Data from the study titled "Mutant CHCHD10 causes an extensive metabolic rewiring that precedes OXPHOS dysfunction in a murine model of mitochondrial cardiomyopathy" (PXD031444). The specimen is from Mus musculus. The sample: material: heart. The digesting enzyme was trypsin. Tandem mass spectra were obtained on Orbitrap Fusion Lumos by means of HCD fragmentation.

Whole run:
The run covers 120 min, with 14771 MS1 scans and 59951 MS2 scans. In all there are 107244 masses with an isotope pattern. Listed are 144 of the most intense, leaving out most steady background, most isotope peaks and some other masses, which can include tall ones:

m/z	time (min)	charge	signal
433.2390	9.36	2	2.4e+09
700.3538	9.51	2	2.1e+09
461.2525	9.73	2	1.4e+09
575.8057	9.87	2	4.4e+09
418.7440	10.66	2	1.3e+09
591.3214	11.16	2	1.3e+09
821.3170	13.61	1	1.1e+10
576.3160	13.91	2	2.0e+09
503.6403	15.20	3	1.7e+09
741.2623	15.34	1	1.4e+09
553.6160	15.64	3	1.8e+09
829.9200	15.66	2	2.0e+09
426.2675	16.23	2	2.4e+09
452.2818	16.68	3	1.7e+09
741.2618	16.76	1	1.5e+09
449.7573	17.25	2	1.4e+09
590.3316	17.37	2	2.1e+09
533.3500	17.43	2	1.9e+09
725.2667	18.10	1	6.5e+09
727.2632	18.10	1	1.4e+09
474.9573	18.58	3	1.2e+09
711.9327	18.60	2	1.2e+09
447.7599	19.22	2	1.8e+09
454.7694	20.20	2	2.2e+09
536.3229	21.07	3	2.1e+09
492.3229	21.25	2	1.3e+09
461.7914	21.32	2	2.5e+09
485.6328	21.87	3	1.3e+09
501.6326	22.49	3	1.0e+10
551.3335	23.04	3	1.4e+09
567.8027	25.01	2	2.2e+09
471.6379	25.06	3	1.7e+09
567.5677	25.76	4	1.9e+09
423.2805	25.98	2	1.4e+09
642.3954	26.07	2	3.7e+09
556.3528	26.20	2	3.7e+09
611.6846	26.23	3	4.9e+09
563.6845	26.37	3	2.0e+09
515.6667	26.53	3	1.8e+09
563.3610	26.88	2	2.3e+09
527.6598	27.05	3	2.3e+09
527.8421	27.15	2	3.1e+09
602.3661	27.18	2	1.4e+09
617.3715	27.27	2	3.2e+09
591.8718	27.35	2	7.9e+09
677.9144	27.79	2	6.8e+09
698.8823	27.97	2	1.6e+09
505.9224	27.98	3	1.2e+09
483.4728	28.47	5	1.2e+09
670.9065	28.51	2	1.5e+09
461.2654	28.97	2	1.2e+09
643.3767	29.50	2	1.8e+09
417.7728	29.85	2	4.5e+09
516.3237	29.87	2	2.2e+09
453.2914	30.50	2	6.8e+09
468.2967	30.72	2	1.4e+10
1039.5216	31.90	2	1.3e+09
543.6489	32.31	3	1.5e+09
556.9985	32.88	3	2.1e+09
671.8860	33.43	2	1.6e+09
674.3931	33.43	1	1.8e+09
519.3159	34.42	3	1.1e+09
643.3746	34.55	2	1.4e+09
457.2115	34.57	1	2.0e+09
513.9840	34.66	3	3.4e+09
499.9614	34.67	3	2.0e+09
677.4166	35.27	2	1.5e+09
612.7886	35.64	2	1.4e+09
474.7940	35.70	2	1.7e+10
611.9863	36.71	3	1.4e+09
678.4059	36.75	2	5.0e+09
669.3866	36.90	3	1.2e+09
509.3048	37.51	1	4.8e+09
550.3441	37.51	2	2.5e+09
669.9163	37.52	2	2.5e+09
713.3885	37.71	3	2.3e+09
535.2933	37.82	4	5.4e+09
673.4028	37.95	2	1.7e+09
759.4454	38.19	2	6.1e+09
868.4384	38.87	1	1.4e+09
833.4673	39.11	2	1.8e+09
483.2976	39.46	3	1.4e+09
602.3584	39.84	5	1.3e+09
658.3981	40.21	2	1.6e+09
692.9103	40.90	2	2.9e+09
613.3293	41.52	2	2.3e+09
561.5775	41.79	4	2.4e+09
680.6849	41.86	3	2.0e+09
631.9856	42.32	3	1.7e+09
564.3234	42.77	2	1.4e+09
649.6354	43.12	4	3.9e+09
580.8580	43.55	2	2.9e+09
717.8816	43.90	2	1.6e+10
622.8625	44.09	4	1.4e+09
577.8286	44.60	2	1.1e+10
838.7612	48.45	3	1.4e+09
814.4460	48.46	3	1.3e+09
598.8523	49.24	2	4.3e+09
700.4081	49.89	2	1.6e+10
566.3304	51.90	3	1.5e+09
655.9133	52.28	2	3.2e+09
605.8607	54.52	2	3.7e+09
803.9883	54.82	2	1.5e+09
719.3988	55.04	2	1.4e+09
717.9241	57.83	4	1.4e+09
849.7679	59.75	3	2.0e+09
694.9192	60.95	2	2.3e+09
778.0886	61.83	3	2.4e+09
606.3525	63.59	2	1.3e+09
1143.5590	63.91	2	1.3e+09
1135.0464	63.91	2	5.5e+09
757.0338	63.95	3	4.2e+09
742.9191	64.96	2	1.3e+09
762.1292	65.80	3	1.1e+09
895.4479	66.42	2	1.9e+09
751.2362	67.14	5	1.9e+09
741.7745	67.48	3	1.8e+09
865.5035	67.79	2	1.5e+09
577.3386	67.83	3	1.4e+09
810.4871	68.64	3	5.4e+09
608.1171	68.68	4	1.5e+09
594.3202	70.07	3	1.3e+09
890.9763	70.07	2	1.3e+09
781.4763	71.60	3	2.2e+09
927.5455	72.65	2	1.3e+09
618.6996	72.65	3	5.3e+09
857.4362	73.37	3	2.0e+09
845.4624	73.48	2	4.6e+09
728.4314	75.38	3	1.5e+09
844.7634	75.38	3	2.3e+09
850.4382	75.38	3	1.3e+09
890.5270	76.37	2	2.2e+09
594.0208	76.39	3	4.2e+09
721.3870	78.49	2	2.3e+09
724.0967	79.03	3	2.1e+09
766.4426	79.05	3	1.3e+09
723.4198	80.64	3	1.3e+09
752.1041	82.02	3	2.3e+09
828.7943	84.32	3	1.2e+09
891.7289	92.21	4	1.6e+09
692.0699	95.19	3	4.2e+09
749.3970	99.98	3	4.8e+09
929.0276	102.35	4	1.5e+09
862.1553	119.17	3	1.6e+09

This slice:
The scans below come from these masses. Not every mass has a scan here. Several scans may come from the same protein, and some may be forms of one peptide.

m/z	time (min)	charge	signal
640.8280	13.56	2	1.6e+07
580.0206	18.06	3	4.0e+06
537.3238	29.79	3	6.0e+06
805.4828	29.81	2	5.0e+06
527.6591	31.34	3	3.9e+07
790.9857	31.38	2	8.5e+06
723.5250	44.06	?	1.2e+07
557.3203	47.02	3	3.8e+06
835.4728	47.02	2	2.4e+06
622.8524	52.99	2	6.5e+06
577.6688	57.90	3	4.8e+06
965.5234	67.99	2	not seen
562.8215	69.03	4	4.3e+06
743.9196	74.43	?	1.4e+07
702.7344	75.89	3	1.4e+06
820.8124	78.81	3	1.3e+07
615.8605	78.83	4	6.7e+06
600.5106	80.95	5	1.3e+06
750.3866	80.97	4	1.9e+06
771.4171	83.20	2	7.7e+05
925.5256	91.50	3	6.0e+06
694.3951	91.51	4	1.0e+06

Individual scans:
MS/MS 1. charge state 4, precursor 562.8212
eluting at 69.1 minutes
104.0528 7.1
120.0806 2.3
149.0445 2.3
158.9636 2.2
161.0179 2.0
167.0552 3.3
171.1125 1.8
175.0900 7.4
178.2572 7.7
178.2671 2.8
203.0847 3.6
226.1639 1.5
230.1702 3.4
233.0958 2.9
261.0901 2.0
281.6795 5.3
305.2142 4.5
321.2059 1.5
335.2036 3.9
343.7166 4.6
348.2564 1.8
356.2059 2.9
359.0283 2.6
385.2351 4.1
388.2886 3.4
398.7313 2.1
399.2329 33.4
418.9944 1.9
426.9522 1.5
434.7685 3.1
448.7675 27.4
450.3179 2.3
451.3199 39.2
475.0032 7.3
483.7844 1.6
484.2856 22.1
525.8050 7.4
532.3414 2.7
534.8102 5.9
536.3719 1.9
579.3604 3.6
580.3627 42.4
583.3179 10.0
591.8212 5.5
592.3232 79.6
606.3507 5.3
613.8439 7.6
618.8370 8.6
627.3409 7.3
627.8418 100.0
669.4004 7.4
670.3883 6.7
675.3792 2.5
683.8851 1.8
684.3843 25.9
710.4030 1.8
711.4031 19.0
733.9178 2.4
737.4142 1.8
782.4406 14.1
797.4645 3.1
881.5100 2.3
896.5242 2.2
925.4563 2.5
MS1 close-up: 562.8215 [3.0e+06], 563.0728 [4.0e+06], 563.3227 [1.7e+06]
Best hit: (+304.21)-GLGHQVATDALVAMEK(+304.21) (0.99)
Source protein: RNA-splicing ligase RtcB homolog (Rtcb, Q99LF4)
Fragment assignments:
- immonium M, 104.05
- int. LG, 171.11
- int. AM-CO, 175.09
- int. AM, 203.08
- y1++, 226.16
- int. ME-CO, 233.10
- int. ME, 261.09
- y2-H2O++, 281.68
- intact tag, 305.21
- b4++, 335.20
- y3++, 356.21
- b5++, 399.23
- b6++, 448.77
- y1+, 451.32
- b7++, 484.29
- b8-H2O++, 525.81
- b3+, 532.34
- b8++, 534.81
- y2+, 580.36
- b9-H2O++, 583.32
- b9++, 592.32
- b10-H2O++, 618.84
- b10++, 627.84
- b4+, 669.40
- b11-H2O++, 675.38
- b11++, 684.38
- y3+, 711.40
- b12++, 733.92
- y4+, 782.44
- b5+, 797.46
- y5+, 881.51
- b6+, 896.52

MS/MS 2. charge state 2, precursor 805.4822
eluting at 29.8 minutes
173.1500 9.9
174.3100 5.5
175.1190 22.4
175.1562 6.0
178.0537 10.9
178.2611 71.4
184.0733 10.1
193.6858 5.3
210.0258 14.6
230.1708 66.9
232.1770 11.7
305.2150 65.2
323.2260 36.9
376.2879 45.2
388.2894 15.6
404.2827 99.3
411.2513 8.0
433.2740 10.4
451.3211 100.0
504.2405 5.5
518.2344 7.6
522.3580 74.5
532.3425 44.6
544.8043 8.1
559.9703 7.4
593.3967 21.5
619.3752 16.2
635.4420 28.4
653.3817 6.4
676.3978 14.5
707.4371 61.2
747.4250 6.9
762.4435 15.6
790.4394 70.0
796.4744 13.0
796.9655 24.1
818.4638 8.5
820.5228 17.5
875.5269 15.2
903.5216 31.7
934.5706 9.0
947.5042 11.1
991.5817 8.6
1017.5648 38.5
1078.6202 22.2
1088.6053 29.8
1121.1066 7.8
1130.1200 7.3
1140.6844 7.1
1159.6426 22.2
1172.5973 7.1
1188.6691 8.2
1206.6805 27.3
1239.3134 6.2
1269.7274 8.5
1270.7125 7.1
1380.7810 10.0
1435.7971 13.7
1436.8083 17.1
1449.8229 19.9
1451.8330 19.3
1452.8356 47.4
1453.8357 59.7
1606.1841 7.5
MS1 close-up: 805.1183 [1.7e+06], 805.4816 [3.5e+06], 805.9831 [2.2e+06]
Best hit: (+304.21)-VQSGNINAAK(+304.21) (0.99)
Source protein: T-complex protein 1 subunit gamma (Cct3, P80318)
Fragment assignments:
- intact tag, 305.22
- a1+, 376.29
- b1+, 404.28
- y1+, 451.32
- y2+, 522.36
- b2+, 532.34
- y3+, 593.40
- b3+, 619.38
- b4+, 676.40
- y4+, 707.44
- a5+, 762.44
- b5+, 790.44
- precursor-H2O++, 796.47
- precursor-NH3++, 796.97
- y5+, 820.52
- a6+, 875.53
- b6+, 903.52
- y6+, 934.57
- y7+, 991.58
- b7+, 1017.56
- y8+, 1078.62
- b8+, 1088.61
- b9+, 1159.64
- y9-H2O+, 1188.67
- y9+, 1206.68

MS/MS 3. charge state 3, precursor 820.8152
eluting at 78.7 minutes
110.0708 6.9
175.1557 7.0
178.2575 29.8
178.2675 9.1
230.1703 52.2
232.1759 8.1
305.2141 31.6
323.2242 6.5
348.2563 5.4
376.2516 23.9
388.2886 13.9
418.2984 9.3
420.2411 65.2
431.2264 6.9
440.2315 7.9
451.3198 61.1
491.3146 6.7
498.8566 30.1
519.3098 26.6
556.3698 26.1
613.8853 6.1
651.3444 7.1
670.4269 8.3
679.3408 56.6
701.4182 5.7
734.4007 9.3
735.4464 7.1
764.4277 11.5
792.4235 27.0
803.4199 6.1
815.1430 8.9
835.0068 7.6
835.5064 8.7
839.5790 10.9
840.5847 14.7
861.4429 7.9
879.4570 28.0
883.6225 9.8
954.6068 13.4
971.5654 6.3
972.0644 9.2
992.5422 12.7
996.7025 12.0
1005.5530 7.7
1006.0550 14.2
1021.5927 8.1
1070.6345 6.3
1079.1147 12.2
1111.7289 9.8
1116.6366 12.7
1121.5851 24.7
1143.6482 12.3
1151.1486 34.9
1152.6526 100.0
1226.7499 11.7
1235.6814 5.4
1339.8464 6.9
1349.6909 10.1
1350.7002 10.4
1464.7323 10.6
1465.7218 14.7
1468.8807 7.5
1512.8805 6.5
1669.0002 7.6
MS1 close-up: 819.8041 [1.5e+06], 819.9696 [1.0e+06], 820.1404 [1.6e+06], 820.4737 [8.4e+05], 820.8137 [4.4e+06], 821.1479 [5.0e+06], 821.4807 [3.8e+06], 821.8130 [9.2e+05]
Best hit: (+304.21)-DVC(+57.02)ISLEIDDLK(+304.21)K(+304.21) (0.99)
Source protein: Eukaryotic translation initiation factor 3 subunit J-A (Eif3j1, Q3UGC7) (or a close relative)
Fragment assignments:
- intact tag, 305.21
- b1+, 420.24
- y1+, 451.32
- a2+, 491.31
- y3++, 498.86
- b2+, 519.31
- y4++, 556.37
- y5++, 613.89
- a3+, 651.34
- y6++, 670.43
- b3+, 679.34
- a4+, 764.43
- b4+, 792.42
- precursor-NH3+++, 815.14
- y9++, 835.01
- y9++ isotope, 835.51
- b5-H2O+, 861.44
- b5+, 879.46
- y2+, 883.62
- y11++, 971.57
- y11++ isotope, 972.06
- b6+, 992.54
- y3+, 996.70
- b12++, 1005.55
- b12++ isotope, 1006.06
- y4+, 1111.73
- b7+, 1121.59
- y5+, 1226.75
- y6+, 1339.85
- b9+, 1349.69
- b9+ isotope, 1350.70
- b10+, 1464.73
- y7+, 1468.88
- y9+, 1669.00

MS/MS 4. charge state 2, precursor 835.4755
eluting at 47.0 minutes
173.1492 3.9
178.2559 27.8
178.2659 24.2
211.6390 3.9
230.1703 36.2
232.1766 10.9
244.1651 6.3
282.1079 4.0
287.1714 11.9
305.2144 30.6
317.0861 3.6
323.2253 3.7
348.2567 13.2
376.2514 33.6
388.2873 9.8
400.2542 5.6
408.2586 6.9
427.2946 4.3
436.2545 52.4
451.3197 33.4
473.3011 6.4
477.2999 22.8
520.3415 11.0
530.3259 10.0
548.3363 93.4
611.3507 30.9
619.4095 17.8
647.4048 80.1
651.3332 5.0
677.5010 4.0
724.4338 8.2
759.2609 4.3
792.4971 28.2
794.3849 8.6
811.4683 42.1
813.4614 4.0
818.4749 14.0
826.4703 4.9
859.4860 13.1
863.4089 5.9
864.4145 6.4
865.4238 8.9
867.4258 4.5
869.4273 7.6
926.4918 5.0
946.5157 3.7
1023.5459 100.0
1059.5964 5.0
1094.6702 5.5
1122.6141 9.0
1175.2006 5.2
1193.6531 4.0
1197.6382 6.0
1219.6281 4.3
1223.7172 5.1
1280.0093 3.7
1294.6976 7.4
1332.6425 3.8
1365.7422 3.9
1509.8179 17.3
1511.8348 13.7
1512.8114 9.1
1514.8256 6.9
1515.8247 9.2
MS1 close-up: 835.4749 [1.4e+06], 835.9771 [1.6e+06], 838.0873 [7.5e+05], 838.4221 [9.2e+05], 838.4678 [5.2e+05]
Best hit: (+304.21)-ATAVPDSLC(+57.02)K(+304.21) (0.99)
Source protein: Ankyrin-2 (Ank2, Q8C8R3)
Fragment assignments:
- intact tag, 305.21
- a1+, 348.26
- b1+, 376.25
- y1+, 451.32
- b2+, 477.30
- a3+, 520.34
- b3-H2O+, 530.33
- b3+, 548.34
- y2+, 611.35
- a4+, 619.41
- b4+, 647.40
- y3+, 724.43
- y4+, 811.47
- precursor-H2O++, 826.47
- b6+, 859.49
- y5+, 926.49
- b7+, 946.52
- y6+, 1023.55
- b8+, 1059.60
- y7+, 1122.61
- y8+, 1193.65
- b9+, 1219.63
- y9+, 1294.70

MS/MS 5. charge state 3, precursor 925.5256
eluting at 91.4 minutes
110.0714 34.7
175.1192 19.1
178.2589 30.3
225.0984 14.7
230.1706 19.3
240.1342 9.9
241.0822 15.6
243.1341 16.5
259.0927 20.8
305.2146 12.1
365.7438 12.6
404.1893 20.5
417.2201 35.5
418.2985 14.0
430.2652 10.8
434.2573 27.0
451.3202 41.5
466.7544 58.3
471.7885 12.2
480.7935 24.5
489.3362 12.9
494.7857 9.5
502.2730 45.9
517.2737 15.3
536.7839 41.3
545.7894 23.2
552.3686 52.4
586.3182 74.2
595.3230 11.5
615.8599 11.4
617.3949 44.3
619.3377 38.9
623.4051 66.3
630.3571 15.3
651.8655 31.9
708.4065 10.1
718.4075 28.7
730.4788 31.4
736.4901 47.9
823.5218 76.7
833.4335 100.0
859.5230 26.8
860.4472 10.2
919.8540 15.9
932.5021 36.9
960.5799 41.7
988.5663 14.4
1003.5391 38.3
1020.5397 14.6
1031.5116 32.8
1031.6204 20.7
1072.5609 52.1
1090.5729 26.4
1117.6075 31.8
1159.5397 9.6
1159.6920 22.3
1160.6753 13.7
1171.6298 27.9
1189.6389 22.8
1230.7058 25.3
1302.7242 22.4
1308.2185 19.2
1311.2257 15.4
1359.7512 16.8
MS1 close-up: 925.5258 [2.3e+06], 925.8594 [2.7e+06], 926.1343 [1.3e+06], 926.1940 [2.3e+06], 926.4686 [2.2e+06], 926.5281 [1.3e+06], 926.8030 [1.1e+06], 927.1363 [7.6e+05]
Best hit: (+304.21)-EGQVDVASVLLEAGAAHSLATK(+304.21) (0.99)
Source protein: Ankyrin-2 (Ank2, Q8C8R3)
Fragment assignments:
- immonium H, 110.07
- int. HS, 225.10
- int. LE, 243.13
- intact tag, 305.21
- b1+, 434.26
- y1+, 451.32
- y6-H2O++, 471.79
- y6++, 480.79
- y2+, 552.37
- y10++, 615.86
- b3+, 619.34
- y3+, 623.41
- b4+, 718.41
- y4+, 736.49
- y5+, 823.52
- b5+, 833.43
- precursor-NH3+++, 919.85
- b6+, 932.50
- y6+, 960.58
- b7+, 1003.54
- y7+, 1031.62
- b8-H2O+, 1072.56
- b8+, 1090.57
- b9-H2O+, 1171.63
- b9+, 1189.64
- y10+, 1230.71
- b10+, 1302.72
- y11+, 1359.75

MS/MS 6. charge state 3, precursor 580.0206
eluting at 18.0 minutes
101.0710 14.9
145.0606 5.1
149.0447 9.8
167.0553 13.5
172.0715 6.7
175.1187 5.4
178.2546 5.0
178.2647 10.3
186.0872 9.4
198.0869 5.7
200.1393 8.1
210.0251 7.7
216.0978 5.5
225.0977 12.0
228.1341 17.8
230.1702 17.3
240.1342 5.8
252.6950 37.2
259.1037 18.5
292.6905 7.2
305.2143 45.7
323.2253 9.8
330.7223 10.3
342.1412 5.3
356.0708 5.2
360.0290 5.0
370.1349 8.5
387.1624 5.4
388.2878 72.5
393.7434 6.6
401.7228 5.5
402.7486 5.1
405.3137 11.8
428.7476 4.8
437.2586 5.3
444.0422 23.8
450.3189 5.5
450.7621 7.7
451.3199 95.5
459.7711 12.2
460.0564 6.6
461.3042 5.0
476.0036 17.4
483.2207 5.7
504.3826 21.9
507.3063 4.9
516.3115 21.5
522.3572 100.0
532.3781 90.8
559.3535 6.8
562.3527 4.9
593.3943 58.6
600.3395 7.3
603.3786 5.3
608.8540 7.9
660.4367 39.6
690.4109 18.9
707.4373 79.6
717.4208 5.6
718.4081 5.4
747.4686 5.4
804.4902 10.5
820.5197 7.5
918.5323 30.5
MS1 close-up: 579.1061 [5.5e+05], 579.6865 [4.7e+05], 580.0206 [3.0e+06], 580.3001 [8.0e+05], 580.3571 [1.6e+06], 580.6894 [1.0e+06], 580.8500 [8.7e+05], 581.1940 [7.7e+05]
Against scan 2, this peptide measures about 128.09 Da heavier. Recurring here: scan 2's y1+, y2+, y3+, y4+ and y5+. Moved by the same mass: that scan's b1+ to 532.38 (b2+ here), b2+ to 660.44 (b3+ here), b3+ to 747.47 (b4+ here), b4+ to 804.49 (b5+ here), b5+ to 918.53 (b6+ here).
Best hit: K(+304.21)VQSGNINAAK(+304.21) (0.95)
Source protein: T-complex protein 1 subunit gamma (Cct3, P80318)
Fragment assignments:
- immonium Q, 101.07
- int. SG, 145.06
- int. GN, 172.07
- int. NA, 186.09
- int. QS-H2O, 198.09
- int. VQ-CO, 200.14
- int. QS, 216.10
- int. VQ, 228.13
- int. SGN, 259.10
- intact tag, 305.21
- b3++, 330.72
- int. QSGN, 387.16
- b5-H2O++, 393.74
- b5++, 402.75
- a1+, 405.31
- b6-H2O++, 450.76
- y1+, 451.32
- b6++, 459.77
- a2+, 504.38
- b7-H2O++, 507.31
- b7++, 516.31
- y2+, 522.36
- b2+, 532.38
- y3+, 593.39
- b9-NH3++, 600.34
- b9++, 608.85
- b3+, 660.44
- y4-NH3+, 690.41
- y4+, 707.44
- b4+, 747.47
- b5+, 804.49
- y5+, 820.52
- b6+, 918.53

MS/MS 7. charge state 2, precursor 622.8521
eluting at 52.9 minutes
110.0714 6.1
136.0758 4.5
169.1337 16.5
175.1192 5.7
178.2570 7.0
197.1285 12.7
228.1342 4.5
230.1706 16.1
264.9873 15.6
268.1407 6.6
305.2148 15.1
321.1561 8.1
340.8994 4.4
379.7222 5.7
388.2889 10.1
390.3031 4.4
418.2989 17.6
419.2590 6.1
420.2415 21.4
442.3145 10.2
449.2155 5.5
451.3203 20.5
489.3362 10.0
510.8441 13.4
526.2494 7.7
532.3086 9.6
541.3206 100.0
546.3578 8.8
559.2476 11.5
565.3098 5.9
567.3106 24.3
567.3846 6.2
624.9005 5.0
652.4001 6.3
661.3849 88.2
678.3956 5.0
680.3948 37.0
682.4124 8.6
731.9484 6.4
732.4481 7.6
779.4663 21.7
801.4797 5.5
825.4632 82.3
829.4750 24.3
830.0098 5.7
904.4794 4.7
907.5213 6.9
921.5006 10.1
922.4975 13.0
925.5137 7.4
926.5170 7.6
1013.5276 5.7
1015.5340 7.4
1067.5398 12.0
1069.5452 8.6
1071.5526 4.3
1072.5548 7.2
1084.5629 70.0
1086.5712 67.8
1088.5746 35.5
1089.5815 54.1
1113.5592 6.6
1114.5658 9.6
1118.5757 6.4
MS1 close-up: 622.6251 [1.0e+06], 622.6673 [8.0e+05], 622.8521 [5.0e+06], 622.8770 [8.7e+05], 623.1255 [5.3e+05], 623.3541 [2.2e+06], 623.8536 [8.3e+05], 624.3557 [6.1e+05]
Best hit: (+304.21)-DFIVQRY (0.99)
Source protein: NADH dehydrogenase [ubiquinone] 1 alpha subcomplex subunit 2 (Ndufa2, Q9CQ75)
Fragment assignments:
- immonium Y, 136.08
- intact tag, 305.21
- y2-NH3+, 321.16
- b1+, 420.24
- y3-NH3+, 449.22
- y4+, 565.31
- b2+, 567.31
- a3+, 652.40
- y5+, 678.40
- b3+, 680.39
- b4+, 779.47
- y6+, 825.46
- b5+, 907.52

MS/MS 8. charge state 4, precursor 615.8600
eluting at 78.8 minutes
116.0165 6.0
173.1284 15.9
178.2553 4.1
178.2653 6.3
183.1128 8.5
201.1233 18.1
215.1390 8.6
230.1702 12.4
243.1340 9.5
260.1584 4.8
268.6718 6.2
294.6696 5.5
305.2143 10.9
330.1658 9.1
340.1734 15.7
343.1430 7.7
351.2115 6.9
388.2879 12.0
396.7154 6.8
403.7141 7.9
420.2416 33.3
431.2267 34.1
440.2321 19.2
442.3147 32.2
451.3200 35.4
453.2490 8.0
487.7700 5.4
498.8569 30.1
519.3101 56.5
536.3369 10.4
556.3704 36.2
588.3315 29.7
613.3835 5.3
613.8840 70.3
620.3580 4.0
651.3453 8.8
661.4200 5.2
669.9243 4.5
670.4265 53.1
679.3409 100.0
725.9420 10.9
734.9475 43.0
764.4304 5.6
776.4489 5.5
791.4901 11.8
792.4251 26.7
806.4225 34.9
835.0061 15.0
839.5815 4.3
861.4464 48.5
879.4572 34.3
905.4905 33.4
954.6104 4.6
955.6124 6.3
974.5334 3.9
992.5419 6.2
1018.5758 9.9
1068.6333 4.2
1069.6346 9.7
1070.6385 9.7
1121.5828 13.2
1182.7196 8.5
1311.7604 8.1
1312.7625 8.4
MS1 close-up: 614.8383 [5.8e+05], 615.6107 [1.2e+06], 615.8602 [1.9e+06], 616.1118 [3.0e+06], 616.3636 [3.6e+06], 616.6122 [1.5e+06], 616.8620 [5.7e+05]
Same neutral mass as scan 3, in a different charge state and at about the same time. Shared peaks include that scan's b6+, b7+, y1+, y3++, y4++, y5++, y6++ and y9++.
Best hit: (+304.21)-DVC(+57.02)ISLEIDDLK(+304.21)K(+304.21) (0.99)
Source protein: Eukaryotic translation initiation factor 3 subunit J-A (Eif3j1, Q3UGC7) (or a close relative)
Fragment assignments:
- int. IS-CO, 173.13
- int. IS-H2O, 183.11
- int. IS, 201.12
- int. LE-CO, 215.14
- int. LE, 243.13
- intact tag, 305.21
- int. SLE, 330.17
- b1+, 420.24
- y2++, 442.31
- y1+, 451.32
- y3++, 498.86
- b2+, 519.31
- y4++, 556.37
- y5++, 613.88
- a3+, 651.35
- y6-H2O++, 661.42
- y6++, 670.43
- b3+, 679.34
- y7-H2O++, 725.94
- y7++, 734.95
- a4+, 764.43
- int. DDLK(+304.21), 776.45
- y8++, 791.49
- b4+, 792.43
- y9++, 835.01
- b5-H2O+, 861.45
- b5+, 879.46
- b6-H2O+, 974.53
- b6+, 992.54
- b7+, 1121.58

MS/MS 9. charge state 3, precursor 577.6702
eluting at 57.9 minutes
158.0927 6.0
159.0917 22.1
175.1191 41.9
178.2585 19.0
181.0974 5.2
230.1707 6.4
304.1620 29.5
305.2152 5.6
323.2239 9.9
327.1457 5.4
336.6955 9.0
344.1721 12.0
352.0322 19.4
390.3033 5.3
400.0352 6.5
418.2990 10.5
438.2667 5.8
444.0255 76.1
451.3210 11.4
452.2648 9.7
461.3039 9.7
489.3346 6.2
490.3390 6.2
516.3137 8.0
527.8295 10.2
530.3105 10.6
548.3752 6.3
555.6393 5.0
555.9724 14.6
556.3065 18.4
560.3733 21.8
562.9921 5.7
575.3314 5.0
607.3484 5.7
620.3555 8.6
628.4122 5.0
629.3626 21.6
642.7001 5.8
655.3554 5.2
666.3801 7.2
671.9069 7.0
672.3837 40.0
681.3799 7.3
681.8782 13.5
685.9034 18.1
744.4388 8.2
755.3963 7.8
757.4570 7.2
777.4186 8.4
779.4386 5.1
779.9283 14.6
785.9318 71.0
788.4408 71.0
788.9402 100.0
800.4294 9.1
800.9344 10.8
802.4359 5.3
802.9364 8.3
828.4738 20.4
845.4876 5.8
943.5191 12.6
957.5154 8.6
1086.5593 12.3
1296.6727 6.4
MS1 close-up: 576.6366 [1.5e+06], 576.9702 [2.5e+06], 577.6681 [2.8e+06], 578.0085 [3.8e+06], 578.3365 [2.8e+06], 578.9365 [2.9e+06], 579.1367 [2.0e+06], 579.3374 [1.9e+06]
Best hit: (+304.21)-IAREEGVPTLWR (0.99)
Source protein: Mitochondrial 2-oxoglutarate/malate carrier protein (Slc25a11, Q9CR62)
Fragment assignments:
- y1-NH3+, 158.09
- immonium W, 159.09
- y1+, 175.12
- intact tag, 305.22
- b3++, 323.22
- y5++, 336.70
- y2-NH3+, 344.17
- a1+, 390.30
- b1+, 418.30
- b5++, 452.26
- b2+, 489.33
- b7++, 530.31
- y4+, 575.33
- b9-H2O++, 620.36
- b3-NH3+, 628.41
- b9++, 629.36
- y5-NH3+, 655.36
- y5+, 672.38
- b10++, 685.90
- b4-NH3+, 757.46
- y7+, 828.47
- b6-NH3+, 943.52
- y8+, 957.52
- y9+, 1086.56
- y11-NH3+, 1296.67

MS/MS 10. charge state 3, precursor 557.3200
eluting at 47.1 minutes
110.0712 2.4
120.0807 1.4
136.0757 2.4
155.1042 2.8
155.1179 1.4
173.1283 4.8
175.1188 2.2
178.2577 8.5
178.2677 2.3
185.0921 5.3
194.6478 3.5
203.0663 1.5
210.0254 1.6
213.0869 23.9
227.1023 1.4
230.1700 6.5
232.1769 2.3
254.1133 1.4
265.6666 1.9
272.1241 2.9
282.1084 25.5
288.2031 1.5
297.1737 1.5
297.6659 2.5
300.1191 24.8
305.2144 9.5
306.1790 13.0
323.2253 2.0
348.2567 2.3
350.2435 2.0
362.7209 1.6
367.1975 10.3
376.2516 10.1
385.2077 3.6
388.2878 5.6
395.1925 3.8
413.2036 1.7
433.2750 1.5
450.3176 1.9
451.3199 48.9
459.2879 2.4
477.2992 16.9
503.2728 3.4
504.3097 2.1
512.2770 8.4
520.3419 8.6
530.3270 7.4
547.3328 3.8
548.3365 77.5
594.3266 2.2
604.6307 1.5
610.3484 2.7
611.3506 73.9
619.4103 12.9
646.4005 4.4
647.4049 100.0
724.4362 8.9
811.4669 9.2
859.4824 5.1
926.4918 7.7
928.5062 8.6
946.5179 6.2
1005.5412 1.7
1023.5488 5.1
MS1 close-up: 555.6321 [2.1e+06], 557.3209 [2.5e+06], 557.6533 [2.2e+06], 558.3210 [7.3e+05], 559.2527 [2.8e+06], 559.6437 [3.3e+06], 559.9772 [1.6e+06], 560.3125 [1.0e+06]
Same neutral mass as scan 4, at another charge and at about the same time. Shared peaks include that scan's b6+, b7+, y1+, y2+, y3+, y4+, y5+ and y6+.
Best hit: (+304.21)-ATAVPDSLC(+57.02)K(+304.21) (0.99)
Source protein: Ankyrin-2 (Ank2, Q8C8R3)
Fragment assignments:
- int. PD-CO, 185.09
- int. DS, 203.07
- int. PD, 213.09
- int. PDS-H2O, 282.11
- y2-NH3++, 297.67
- int. PDS, 300.12
- intact tag, 305.21
- y2++, 306.18
- a1+, 348.26
- y3++, 362.72
- b1+, 376.25
- int. PDSL, 413.20
- y1+, 451.32
- b2-H2O+, 459.29
- b2+, 477.30
- y6-H2O++, 503.27
- y6++, 512.28
- a3+, 520.34
- b3-H2O+, 530.33
- b3+, 548.34
- y2-NH3+, 594.33
- y2+, 611.35
- a4+, 619.41
- b4+, 647.40
- y3+, 724.44
- y4+, 811.47
- b6+, 859.48
- y5+, 926.49
- b7-H2O+, 928.51
- b7+, 946.52
- y6-H2O+, 1005.54
- y6+, 1023.55

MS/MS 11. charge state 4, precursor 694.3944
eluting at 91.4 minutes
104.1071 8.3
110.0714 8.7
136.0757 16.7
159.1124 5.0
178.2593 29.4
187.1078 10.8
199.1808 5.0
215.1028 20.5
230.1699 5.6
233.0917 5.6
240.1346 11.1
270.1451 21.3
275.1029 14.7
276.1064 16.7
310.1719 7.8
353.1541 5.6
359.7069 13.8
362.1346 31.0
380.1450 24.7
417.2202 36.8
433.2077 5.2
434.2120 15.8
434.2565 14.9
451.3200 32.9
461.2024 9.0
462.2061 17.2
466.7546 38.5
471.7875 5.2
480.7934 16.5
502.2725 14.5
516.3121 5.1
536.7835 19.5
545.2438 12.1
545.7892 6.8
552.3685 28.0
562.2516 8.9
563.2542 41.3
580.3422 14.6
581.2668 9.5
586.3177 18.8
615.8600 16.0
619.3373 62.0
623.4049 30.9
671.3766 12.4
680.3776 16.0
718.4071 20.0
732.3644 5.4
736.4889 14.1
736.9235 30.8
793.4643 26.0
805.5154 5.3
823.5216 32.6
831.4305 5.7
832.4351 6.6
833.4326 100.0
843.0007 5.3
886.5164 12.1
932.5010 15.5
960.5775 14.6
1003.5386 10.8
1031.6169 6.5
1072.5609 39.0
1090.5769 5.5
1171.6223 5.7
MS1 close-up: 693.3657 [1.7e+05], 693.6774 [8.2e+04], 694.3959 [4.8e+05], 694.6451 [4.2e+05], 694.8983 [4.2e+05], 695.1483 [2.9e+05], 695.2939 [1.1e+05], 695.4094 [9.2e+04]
Same neutral mass as scan 5, at another charge and at about the same time. Recurring here: that scan's y2+, y3+, y4+, y5+, y6+, y6++, y7+ and y10++.
Best hit: (+304.21)-EGQVDVASVLLEAGAAHSLATK(+304.21) (0.99)
Source protein: Ankyrin-2 (Ank2, Q8C8R3)
Fragment assignments:
- immonium H, 110.07
- int. SV-CO, 159.11
- int. SV, 187.11
- int. VD, 215.10
- b1+, 434.26
- y1+, 451.32
- y6-H2O++, 471.79
- y6++, 480.79
- y7++, 516.31
- y2+, 552.37
- y9++, 580.34
- y10++, 615.86
- b3+, 619.34
- y3+, 623.40
- y11-H2O++, 671.38
- y11++, 680.38
- b4+, 718.41
- y4+, 736.49
- y12++, 736.92
- y13++, 793.46
- y5-H2O+, 805.52
- y5+, 823.52
- b5+, 833.43
- y14++, 843.00
- y15++, 886.52
- b6+, 932.50
- y6+, 960.58
- b7+, 1003.54
- y7+, 1031.62
- b8-H2O+, 1072.56
- b8+, 1090.58
- b9-H2O+, 1171.62

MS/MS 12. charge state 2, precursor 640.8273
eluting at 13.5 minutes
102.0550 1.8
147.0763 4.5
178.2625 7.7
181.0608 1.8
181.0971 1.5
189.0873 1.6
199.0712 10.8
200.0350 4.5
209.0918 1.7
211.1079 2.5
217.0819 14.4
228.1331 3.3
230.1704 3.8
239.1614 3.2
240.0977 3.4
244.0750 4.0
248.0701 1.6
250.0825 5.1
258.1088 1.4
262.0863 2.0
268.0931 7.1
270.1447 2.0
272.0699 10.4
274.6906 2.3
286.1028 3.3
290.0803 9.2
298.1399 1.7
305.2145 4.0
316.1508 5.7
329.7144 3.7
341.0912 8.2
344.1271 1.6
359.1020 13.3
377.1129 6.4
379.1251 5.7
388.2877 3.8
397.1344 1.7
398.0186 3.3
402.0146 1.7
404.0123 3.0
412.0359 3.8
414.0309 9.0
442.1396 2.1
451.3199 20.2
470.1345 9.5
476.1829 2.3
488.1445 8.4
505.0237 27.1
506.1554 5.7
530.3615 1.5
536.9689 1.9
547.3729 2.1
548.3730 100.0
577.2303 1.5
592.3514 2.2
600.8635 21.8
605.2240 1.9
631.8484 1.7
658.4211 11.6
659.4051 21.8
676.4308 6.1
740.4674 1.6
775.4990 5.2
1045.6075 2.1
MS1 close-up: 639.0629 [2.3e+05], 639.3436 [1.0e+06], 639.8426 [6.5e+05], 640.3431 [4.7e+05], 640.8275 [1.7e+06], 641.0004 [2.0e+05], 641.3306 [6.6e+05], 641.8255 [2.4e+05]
Best hit: EC(+57.02)SEVQPK(+304.21) (0.99)
Source protein: NADH dehydrogenase [ubiquinone] 1 alpha subcomplex subunit 2 (Ndufa2, Q9CQ75)
Fragment assignments:
- a1+, 102.06
- int. SE-CO, 189.09
- int. SE-H2O, 199.07
- int. SE, 217.08
- int. VQ, 228.13
- int. C(+57.02)S, 248.07
- a2+, 262.09
- b2-H2O+, 272.07
- b2+, 290.08
- int. SEV-H2O, 298.14
- intact tag, 305.21
- int. SEV, 316.15
- b3-H2O+, 359.10
- b3+, 377.11
- y1+, 451.32
- int. C(+57.02)SEV, 476.18
- b4-H2O+, 488.14
- b4+, 506.16
- y2-H2O+, 530.36
- y2+, 548.37
- a5+, 577.23
- b5+, 605.22
- y3-H2O+, 658.42
- y3-NH3+, 659.41
- y3+, 676.43
- y4+, 775.50

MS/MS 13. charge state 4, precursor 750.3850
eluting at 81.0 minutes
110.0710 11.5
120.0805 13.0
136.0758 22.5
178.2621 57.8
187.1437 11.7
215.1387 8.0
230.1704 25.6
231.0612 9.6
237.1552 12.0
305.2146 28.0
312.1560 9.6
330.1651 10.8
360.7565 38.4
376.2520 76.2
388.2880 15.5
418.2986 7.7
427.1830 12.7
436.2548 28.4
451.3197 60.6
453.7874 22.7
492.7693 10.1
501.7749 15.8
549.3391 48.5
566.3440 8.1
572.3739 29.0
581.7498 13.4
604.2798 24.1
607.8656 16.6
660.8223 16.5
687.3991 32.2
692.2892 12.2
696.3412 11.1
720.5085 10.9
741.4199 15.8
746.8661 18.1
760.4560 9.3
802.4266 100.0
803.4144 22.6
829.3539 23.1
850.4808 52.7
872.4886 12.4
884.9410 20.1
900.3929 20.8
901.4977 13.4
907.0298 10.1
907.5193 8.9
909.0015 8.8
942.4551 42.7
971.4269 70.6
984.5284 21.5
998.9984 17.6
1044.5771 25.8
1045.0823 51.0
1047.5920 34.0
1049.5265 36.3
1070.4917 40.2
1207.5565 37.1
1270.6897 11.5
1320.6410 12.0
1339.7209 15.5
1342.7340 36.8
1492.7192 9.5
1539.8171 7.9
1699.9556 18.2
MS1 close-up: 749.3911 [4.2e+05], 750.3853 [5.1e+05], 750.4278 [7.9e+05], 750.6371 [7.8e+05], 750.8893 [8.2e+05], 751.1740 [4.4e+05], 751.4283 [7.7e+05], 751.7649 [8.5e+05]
Best hit: (+304.21)-APVDDVTLDYLTALHVAAHC(+57.02)GHYR (0.99)
Source protein: Ankyrin-2 (Ank2, Q8C8R3)
Fragment assignments:
- immonium H, 110.07
- immonium Y, 136.08
- int. TL-CO, 187.14
- int. TL, 215.14
- int. DD, 231.06
- intact tag, 305.21
- int. PVD, 312.16
- int. TLD, 330.17
- b1+, 376.25
- int. PVDD, 427.18
- b3+, 572.37
- y10++, 604.28
- y11++, 660.82
- b4+, 687.40
- y5+, 692.29
- y12++, 696.34
- y13++, 746.87
- b5+, 802.43
- y14++, 803.41
- y6+, 829.35
- y15++, 884.94
- y7+, 900.39
- b6+, 901.50
- y16++, 942.46
- y8+, 971.43
- b7-H2O+, 984.53
- y17++, 999.00
- y18++, 1049.53
- y9+, 1070.49
- y10+, 1207.56
- y11+, 1320.64
- y13+, 1492.72

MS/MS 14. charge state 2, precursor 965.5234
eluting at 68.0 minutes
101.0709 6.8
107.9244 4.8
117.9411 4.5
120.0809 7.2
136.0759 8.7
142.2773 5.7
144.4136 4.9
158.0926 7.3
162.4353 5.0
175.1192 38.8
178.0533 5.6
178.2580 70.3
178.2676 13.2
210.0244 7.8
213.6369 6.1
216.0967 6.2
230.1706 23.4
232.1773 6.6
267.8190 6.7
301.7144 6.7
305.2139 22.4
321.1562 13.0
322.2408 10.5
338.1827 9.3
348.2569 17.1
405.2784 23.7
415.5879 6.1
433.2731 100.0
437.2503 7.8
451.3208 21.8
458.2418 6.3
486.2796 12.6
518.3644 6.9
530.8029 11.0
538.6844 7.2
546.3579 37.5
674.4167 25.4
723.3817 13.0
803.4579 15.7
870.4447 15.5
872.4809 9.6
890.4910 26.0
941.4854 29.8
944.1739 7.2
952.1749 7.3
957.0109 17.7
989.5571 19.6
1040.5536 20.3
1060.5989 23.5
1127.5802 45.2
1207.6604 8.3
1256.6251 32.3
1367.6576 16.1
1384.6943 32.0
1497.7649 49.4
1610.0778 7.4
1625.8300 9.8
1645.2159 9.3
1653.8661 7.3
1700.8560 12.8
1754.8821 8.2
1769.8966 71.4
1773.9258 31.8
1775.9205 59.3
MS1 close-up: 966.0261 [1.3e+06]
Best hit: (+304.21)-QIQESVAFASQVYR (0.99)
Source protein: Ankyrin-2 (Ank2, Q8C8R3)
Fragment assignments:
- immonium Q, 101.07
- immonium F, 120.08
- immonium Y, 136.08
- y1-NH3+, 158.09
- y1+, 175.12
- int. SQ, 216.10
- intact tag, 305.21
- y2-NH3+, 321.16
- y2+, 338.18
- a1+, 405.28
- b1+, 433.27
- y3+, 437.25
- a2+, 518.36
- b2+, 546.36
- b3+, 674.42
- y6+, 723.38
- b4+, 803.46
- y7+, 870.44
- b5-H2O+, 872.48
- b5+, 890.49
- y8+, 941.49
- precursor-NH3++, 957.01
- b6+, 989.56
- y9+, 1040.55
- b7+, 1060.60
- y10+, 1127.58
- b8+, 1207.66
- y11+, 1256.63
- y12-NH3+, 1367.66
- y12+, 1384.69
- y13+, 1497.76

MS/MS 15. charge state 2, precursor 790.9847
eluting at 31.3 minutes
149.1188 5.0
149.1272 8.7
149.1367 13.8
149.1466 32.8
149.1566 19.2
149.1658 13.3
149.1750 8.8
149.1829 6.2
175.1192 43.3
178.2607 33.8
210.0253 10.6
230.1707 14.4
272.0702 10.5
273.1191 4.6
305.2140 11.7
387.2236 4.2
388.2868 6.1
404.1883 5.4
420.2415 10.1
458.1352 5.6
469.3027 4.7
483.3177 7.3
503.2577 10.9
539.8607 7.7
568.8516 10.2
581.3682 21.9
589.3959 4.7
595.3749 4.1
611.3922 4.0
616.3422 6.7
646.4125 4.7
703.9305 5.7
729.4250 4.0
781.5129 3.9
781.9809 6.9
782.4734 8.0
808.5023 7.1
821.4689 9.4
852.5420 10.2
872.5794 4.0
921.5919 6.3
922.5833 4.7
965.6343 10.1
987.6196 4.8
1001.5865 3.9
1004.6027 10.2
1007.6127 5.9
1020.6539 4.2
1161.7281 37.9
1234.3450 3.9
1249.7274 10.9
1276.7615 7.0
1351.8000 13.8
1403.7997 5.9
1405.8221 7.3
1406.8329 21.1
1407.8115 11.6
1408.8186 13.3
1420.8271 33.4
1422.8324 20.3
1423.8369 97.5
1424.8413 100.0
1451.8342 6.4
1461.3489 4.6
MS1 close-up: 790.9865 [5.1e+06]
Best hit: (+304.21)-DK(+304.21)IIVNDR (0.99)
Source protein: RNA-splicing ligase RtcB homolog (Rtcb, Q99LF4)
Fragment assignments:
- y1+, 175.12
- y2-NH3+, 273.12
- intact tag, 305.21
- y3+, 404.19
- b1+, 420.24
- y4+, 503.26
- b4++, 539.86
- y7++, 581.37
- b5++, 589.40
- y5+, 616.34
- b6++, 646.41
- b7++, 703.93
- y6+, 729.43
- precursor-H2O++, 781.98
- precursor-NH3++, 782.47
- b2+, 852.54
- b3+, 965.63
- y7+, 1161.73

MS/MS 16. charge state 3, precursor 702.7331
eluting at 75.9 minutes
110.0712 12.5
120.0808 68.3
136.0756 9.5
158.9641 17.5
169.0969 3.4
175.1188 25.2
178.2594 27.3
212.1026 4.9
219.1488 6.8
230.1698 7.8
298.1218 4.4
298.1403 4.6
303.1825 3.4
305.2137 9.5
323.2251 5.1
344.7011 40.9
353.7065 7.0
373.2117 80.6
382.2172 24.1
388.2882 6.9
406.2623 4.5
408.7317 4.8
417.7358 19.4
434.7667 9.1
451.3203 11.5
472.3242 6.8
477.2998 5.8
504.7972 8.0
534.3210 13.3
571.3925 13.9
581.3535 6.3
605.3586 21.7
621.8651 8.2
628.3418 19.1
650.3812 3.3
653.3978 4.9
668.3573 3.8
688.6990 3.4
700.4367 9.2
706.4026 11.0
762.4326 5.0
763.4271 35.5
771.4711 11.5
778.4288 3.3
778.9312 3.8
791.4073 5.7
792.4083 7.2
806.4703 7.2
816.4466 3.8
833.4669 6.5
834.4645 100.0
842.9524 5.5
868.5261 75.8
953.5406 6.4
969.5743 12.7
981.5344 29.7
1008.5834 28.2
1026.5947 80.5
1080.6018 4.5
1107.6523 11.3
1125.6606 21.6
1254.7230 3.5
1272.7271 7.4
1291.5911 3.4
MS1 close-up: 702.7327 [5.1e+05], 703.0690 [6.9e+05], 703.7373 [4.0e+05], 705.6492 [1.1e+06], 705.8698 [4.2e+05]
Best hit: (+304.21)-TAGATGAFVGTPAEVALIR (0.99)
Source protein: Mitochondrial 2-oxoglutarate/malate carrier protein (Slc25a11, Q9CR62)
Fragment assignments:
- immonium F, 120.08
- int. PA, 169.10
- y1+, 175.12
- int. PAE, 298.14
- intact tag, 305.21
- b1+, 406.26
- y8++, 434.77
- y4+, 472.32
- b2+, 477.30
- y10-H2O++, 504.80
- b3+, 534.32
- y5+, 571.39
- b4+, 605.36
- y6+, 700.44
- b5+, 706.40
- b6+, 763.43
- y7+, 771.47
- y16-NH3++, 778.43
- y16-NH3++ isotope, 778.93
- a7+, 806.47
- b7-H2O+, 816.45
- b7+, 834.46
- y8+, 868.53
- a8+, 953.54
- y9+, 969.57
- b8+, 981.53
- y10-H2O+, 1008.58
- y10+, 1026.59
- b9+, 1080.60
- y11-H2O+, 1107.65
- y11+, 1125.66
- y12-H2O+, 1254.72
- y12+, 1272.73

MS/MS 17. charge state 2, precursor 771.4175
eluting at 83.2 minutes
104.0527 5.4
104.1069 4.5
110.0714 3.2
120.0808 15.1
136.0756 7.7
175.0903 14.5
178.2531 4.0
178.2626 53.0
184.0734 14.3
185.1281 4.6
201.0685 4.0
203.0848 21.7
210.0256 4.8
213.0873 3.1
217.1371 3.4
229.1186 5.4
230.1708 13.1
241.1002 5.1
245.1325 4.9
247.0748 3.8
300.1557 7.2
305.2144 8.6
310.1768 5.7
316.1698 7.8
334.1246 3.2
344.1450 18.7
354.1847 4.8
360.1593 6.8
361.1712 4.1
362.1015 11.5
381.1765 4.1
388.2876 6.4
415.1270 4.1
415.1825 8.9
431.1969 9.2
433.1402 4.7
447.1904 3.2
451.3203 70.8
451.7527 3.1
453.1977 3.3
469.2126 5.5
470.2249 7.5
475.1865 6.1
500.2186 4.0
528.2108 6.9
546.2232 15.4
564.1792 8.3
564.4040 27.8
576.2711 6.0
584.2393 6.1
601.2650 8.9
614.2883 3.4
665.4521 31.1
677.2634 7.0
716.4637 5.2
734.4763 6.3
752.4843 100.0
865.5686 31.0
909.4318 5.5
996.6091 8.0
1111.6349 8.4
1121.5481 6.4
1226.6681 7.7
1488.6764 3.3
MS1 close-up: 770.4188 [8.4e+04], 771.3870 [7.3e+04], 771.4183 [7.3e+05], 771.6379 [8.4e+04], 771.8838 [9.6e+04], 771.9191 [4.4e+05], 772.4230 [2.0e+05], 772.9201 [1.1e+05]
Best hit: MALDDMISTLK(+304.21) (0.99)
Source protein: T-complex protein 1 subunit gamma (Cct3, P80318)
Fragment assignments:
- immonium M, 104.05
- a2+, 175.09
- int. AL, 185.13
- b2+, 203.08
- int. MI-CO, 217.14
- int. LD, 229.12
- int. MI, 245.13
- int. DM, 247.07
- int. ALD, 300.16
- intact tag, 305.21
- b3+, 316.17
- int. LDD, 344.15
- int. DMI, 360.16
- int. DDM, 362.10
- int. ALDD, 415.18
- b4+, 431.20
- int. DMIS, 447.19
- y1+, 451.32
- int. LDDM, 475.19
- b5-H2O+, 528.21
- b5+, 546.22
- y2+, 564.40
- y3+, 665.45
- b6+, 677.26
- y4-H2O+, 734.48
- y4+, 752.48
- y5+, 865.57
- y6+, 996.61
- y7+, 1111.63
- y8+, 1226.67

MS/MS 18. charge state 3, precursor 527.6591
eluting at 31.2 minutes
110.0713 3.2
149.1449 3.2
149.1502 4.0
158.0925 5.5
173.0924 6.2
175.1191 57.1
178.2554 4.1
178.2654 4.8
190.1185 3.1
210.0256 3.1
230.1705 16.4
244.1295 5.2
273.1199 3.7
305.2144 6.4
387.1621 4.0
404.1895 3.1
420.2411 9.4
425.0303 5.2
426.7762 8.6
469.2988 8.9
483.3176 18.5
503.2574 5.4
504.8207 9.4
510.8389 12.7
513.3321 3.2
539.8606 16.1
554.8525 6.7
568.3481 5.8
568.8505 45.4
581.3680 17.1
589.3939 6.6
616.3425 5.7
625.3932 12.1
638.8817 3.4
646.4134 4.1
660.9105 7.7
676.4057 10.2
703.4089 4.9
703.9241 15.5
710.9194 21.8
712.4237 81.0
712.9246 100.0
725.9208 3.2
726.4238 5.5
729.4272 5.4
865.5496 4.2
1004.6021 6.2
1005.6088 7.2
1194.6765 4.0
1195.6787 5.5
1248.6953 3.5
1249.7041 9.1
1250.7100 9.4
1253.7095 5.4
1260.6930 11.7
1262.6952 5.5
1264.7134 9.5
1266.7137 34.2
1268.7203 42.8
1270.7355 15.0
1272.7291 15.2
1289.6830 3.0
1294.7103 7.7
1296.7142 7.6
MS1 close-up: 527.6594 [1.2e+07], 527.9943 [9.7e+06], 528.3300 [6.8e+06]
Same neutral mass as scan 15, at another charge and at about the same time. Shared peaks include that scan's b6++, b7++, y1+, y3+, y4+, y5+, y6+ and y7++.
Best hit: (+304.21)-DK(+304.21)IIVNDR (0.99)
Source protein: RNA-splicing ligase RtcB homolog (Rtcb, Q99LF4)
Fragment assignments:
- y1-NH3+, 158.09
- y1+, 175.12
- y2-NH3+, 273.12
- intact tag, 305.21
- y3-NH3+, 387.16
- y3+, 404.19
- b1+, 420.24
- b2++, 426.78
- b3++, 483.32
- y4+, 503.26
- b4++, 539.86
- y7++, 581.37
- b5++, 589.39
- y5+, 616.34
- b6++, 646.41
- b7++, 703.92
- y6+, 729.43

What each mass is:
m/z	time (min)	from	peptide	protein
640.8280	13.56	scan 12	EC(+57.02)SEVQPK(+304.21)	Ndufa2
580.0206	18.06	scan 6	K(+304.21)VQSGNINAAK(+304.21)	Cct3
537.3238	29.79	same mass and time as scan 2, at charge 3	(+304.21)-VQSGNINAAK(+304.21)	Cct3
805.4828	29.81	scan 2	(+304.21)-VQSGNINAAK(+304.21)	Cct3
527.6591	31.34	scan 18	(+304.21)-DK(+304.21)IIVNDR	Rtcb
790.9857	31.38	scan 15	(+304.21)-DK(+304.21)IIVNDR	Rtcb
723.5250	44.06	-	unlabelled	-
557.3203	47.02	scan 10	(+304.21)-ATAVPDSLC(+57.02)K(+304.21)	Ank2
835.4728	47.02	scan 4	(+304.21)-ATAVPDSLC(+57.02)K(+304.21)	Ank2
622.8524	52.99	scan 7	(+304.21)-DFIVQRY	Ndufa2
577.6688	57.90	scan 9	(+304.21)-IAREEGVPTLWR	Slc25a11
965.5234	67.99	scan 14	(+304.21)-QIQESVAFASQVYR	Ank2
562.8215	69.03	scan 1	(+304.21)-GLGHQVATDALVAMEK(+304.21)	Rtcb
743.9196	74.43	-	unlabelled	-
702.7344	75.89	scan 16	(+304.21)-TAGATGAFVGTPAEVALIR	Slc25a11
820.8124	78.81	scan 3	(+304.21)-DVC(+57.02)ISLEIDDLK(+304.21)K(+304.21)	Eif3j1 (or a close relative)
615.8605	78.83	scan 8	(+304.21)-DVC(+57.02)ISLEIDDLK(+304.21)K(+304.21)	Eif3j1 (or a close relative)
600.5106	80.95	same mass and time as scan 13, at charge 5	(+304.21)-APVDDVTLDYLTALHVAAHC(+57.02)GHYR	Ank2
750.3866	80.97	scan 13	(+304.21)-APVDDVTLDYLTALHVAAHC(+57.02)GHYR	Ank2
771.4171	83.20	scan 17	MALDDMISTLK(+304.21)	Cct3
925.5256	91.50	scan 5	(+304.21)-EGQVDVASVLLEAGAAHSLATK(+304.21)	Ank2
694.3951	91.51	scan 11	(+304.21)-EGQVDVASVLLEAGAAHSLATK(+304.21)	Ank2

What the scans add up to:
- Scans 1, 15 and 18: 2 peptides of RNA-splicing ligase RtcB homolog (Rtcb, Q99LF4). These scans cover residues 264-279 and 284-291 of its 505 residues.
- Scans 2, 6 and 17: 3 peptides of T-complex protein 1 subunit gamma (Cct3, P80318). These scans cover residues 21-31 and 128-138 of its 545 residues.
- Scans 4, 5, 10, 11, 13 and 14: 4 peptides of Ankyrin-2 (Ank2, Q8C8R3). These scans cover residues 356-379, 540-561, 1273-1286 and 3729-3738 of its 3898 residues.
- Scans 7 and 12: 2 peptides of NADH dehydrogenase [ubiquinone] 1 alpha subcomplex subunit 2 (Ndufa2, Q9CQ75). These scans cover residues 35-41 and 57-64 of its 99 residues.
- Scans 9 and 16: 2 peptides of Mitochondrial 2-oxoglutarate/malate carrier protein (Slc25a11, Q9CR62). These scans cover residues 128-146 and 171-182 of its 314 residues.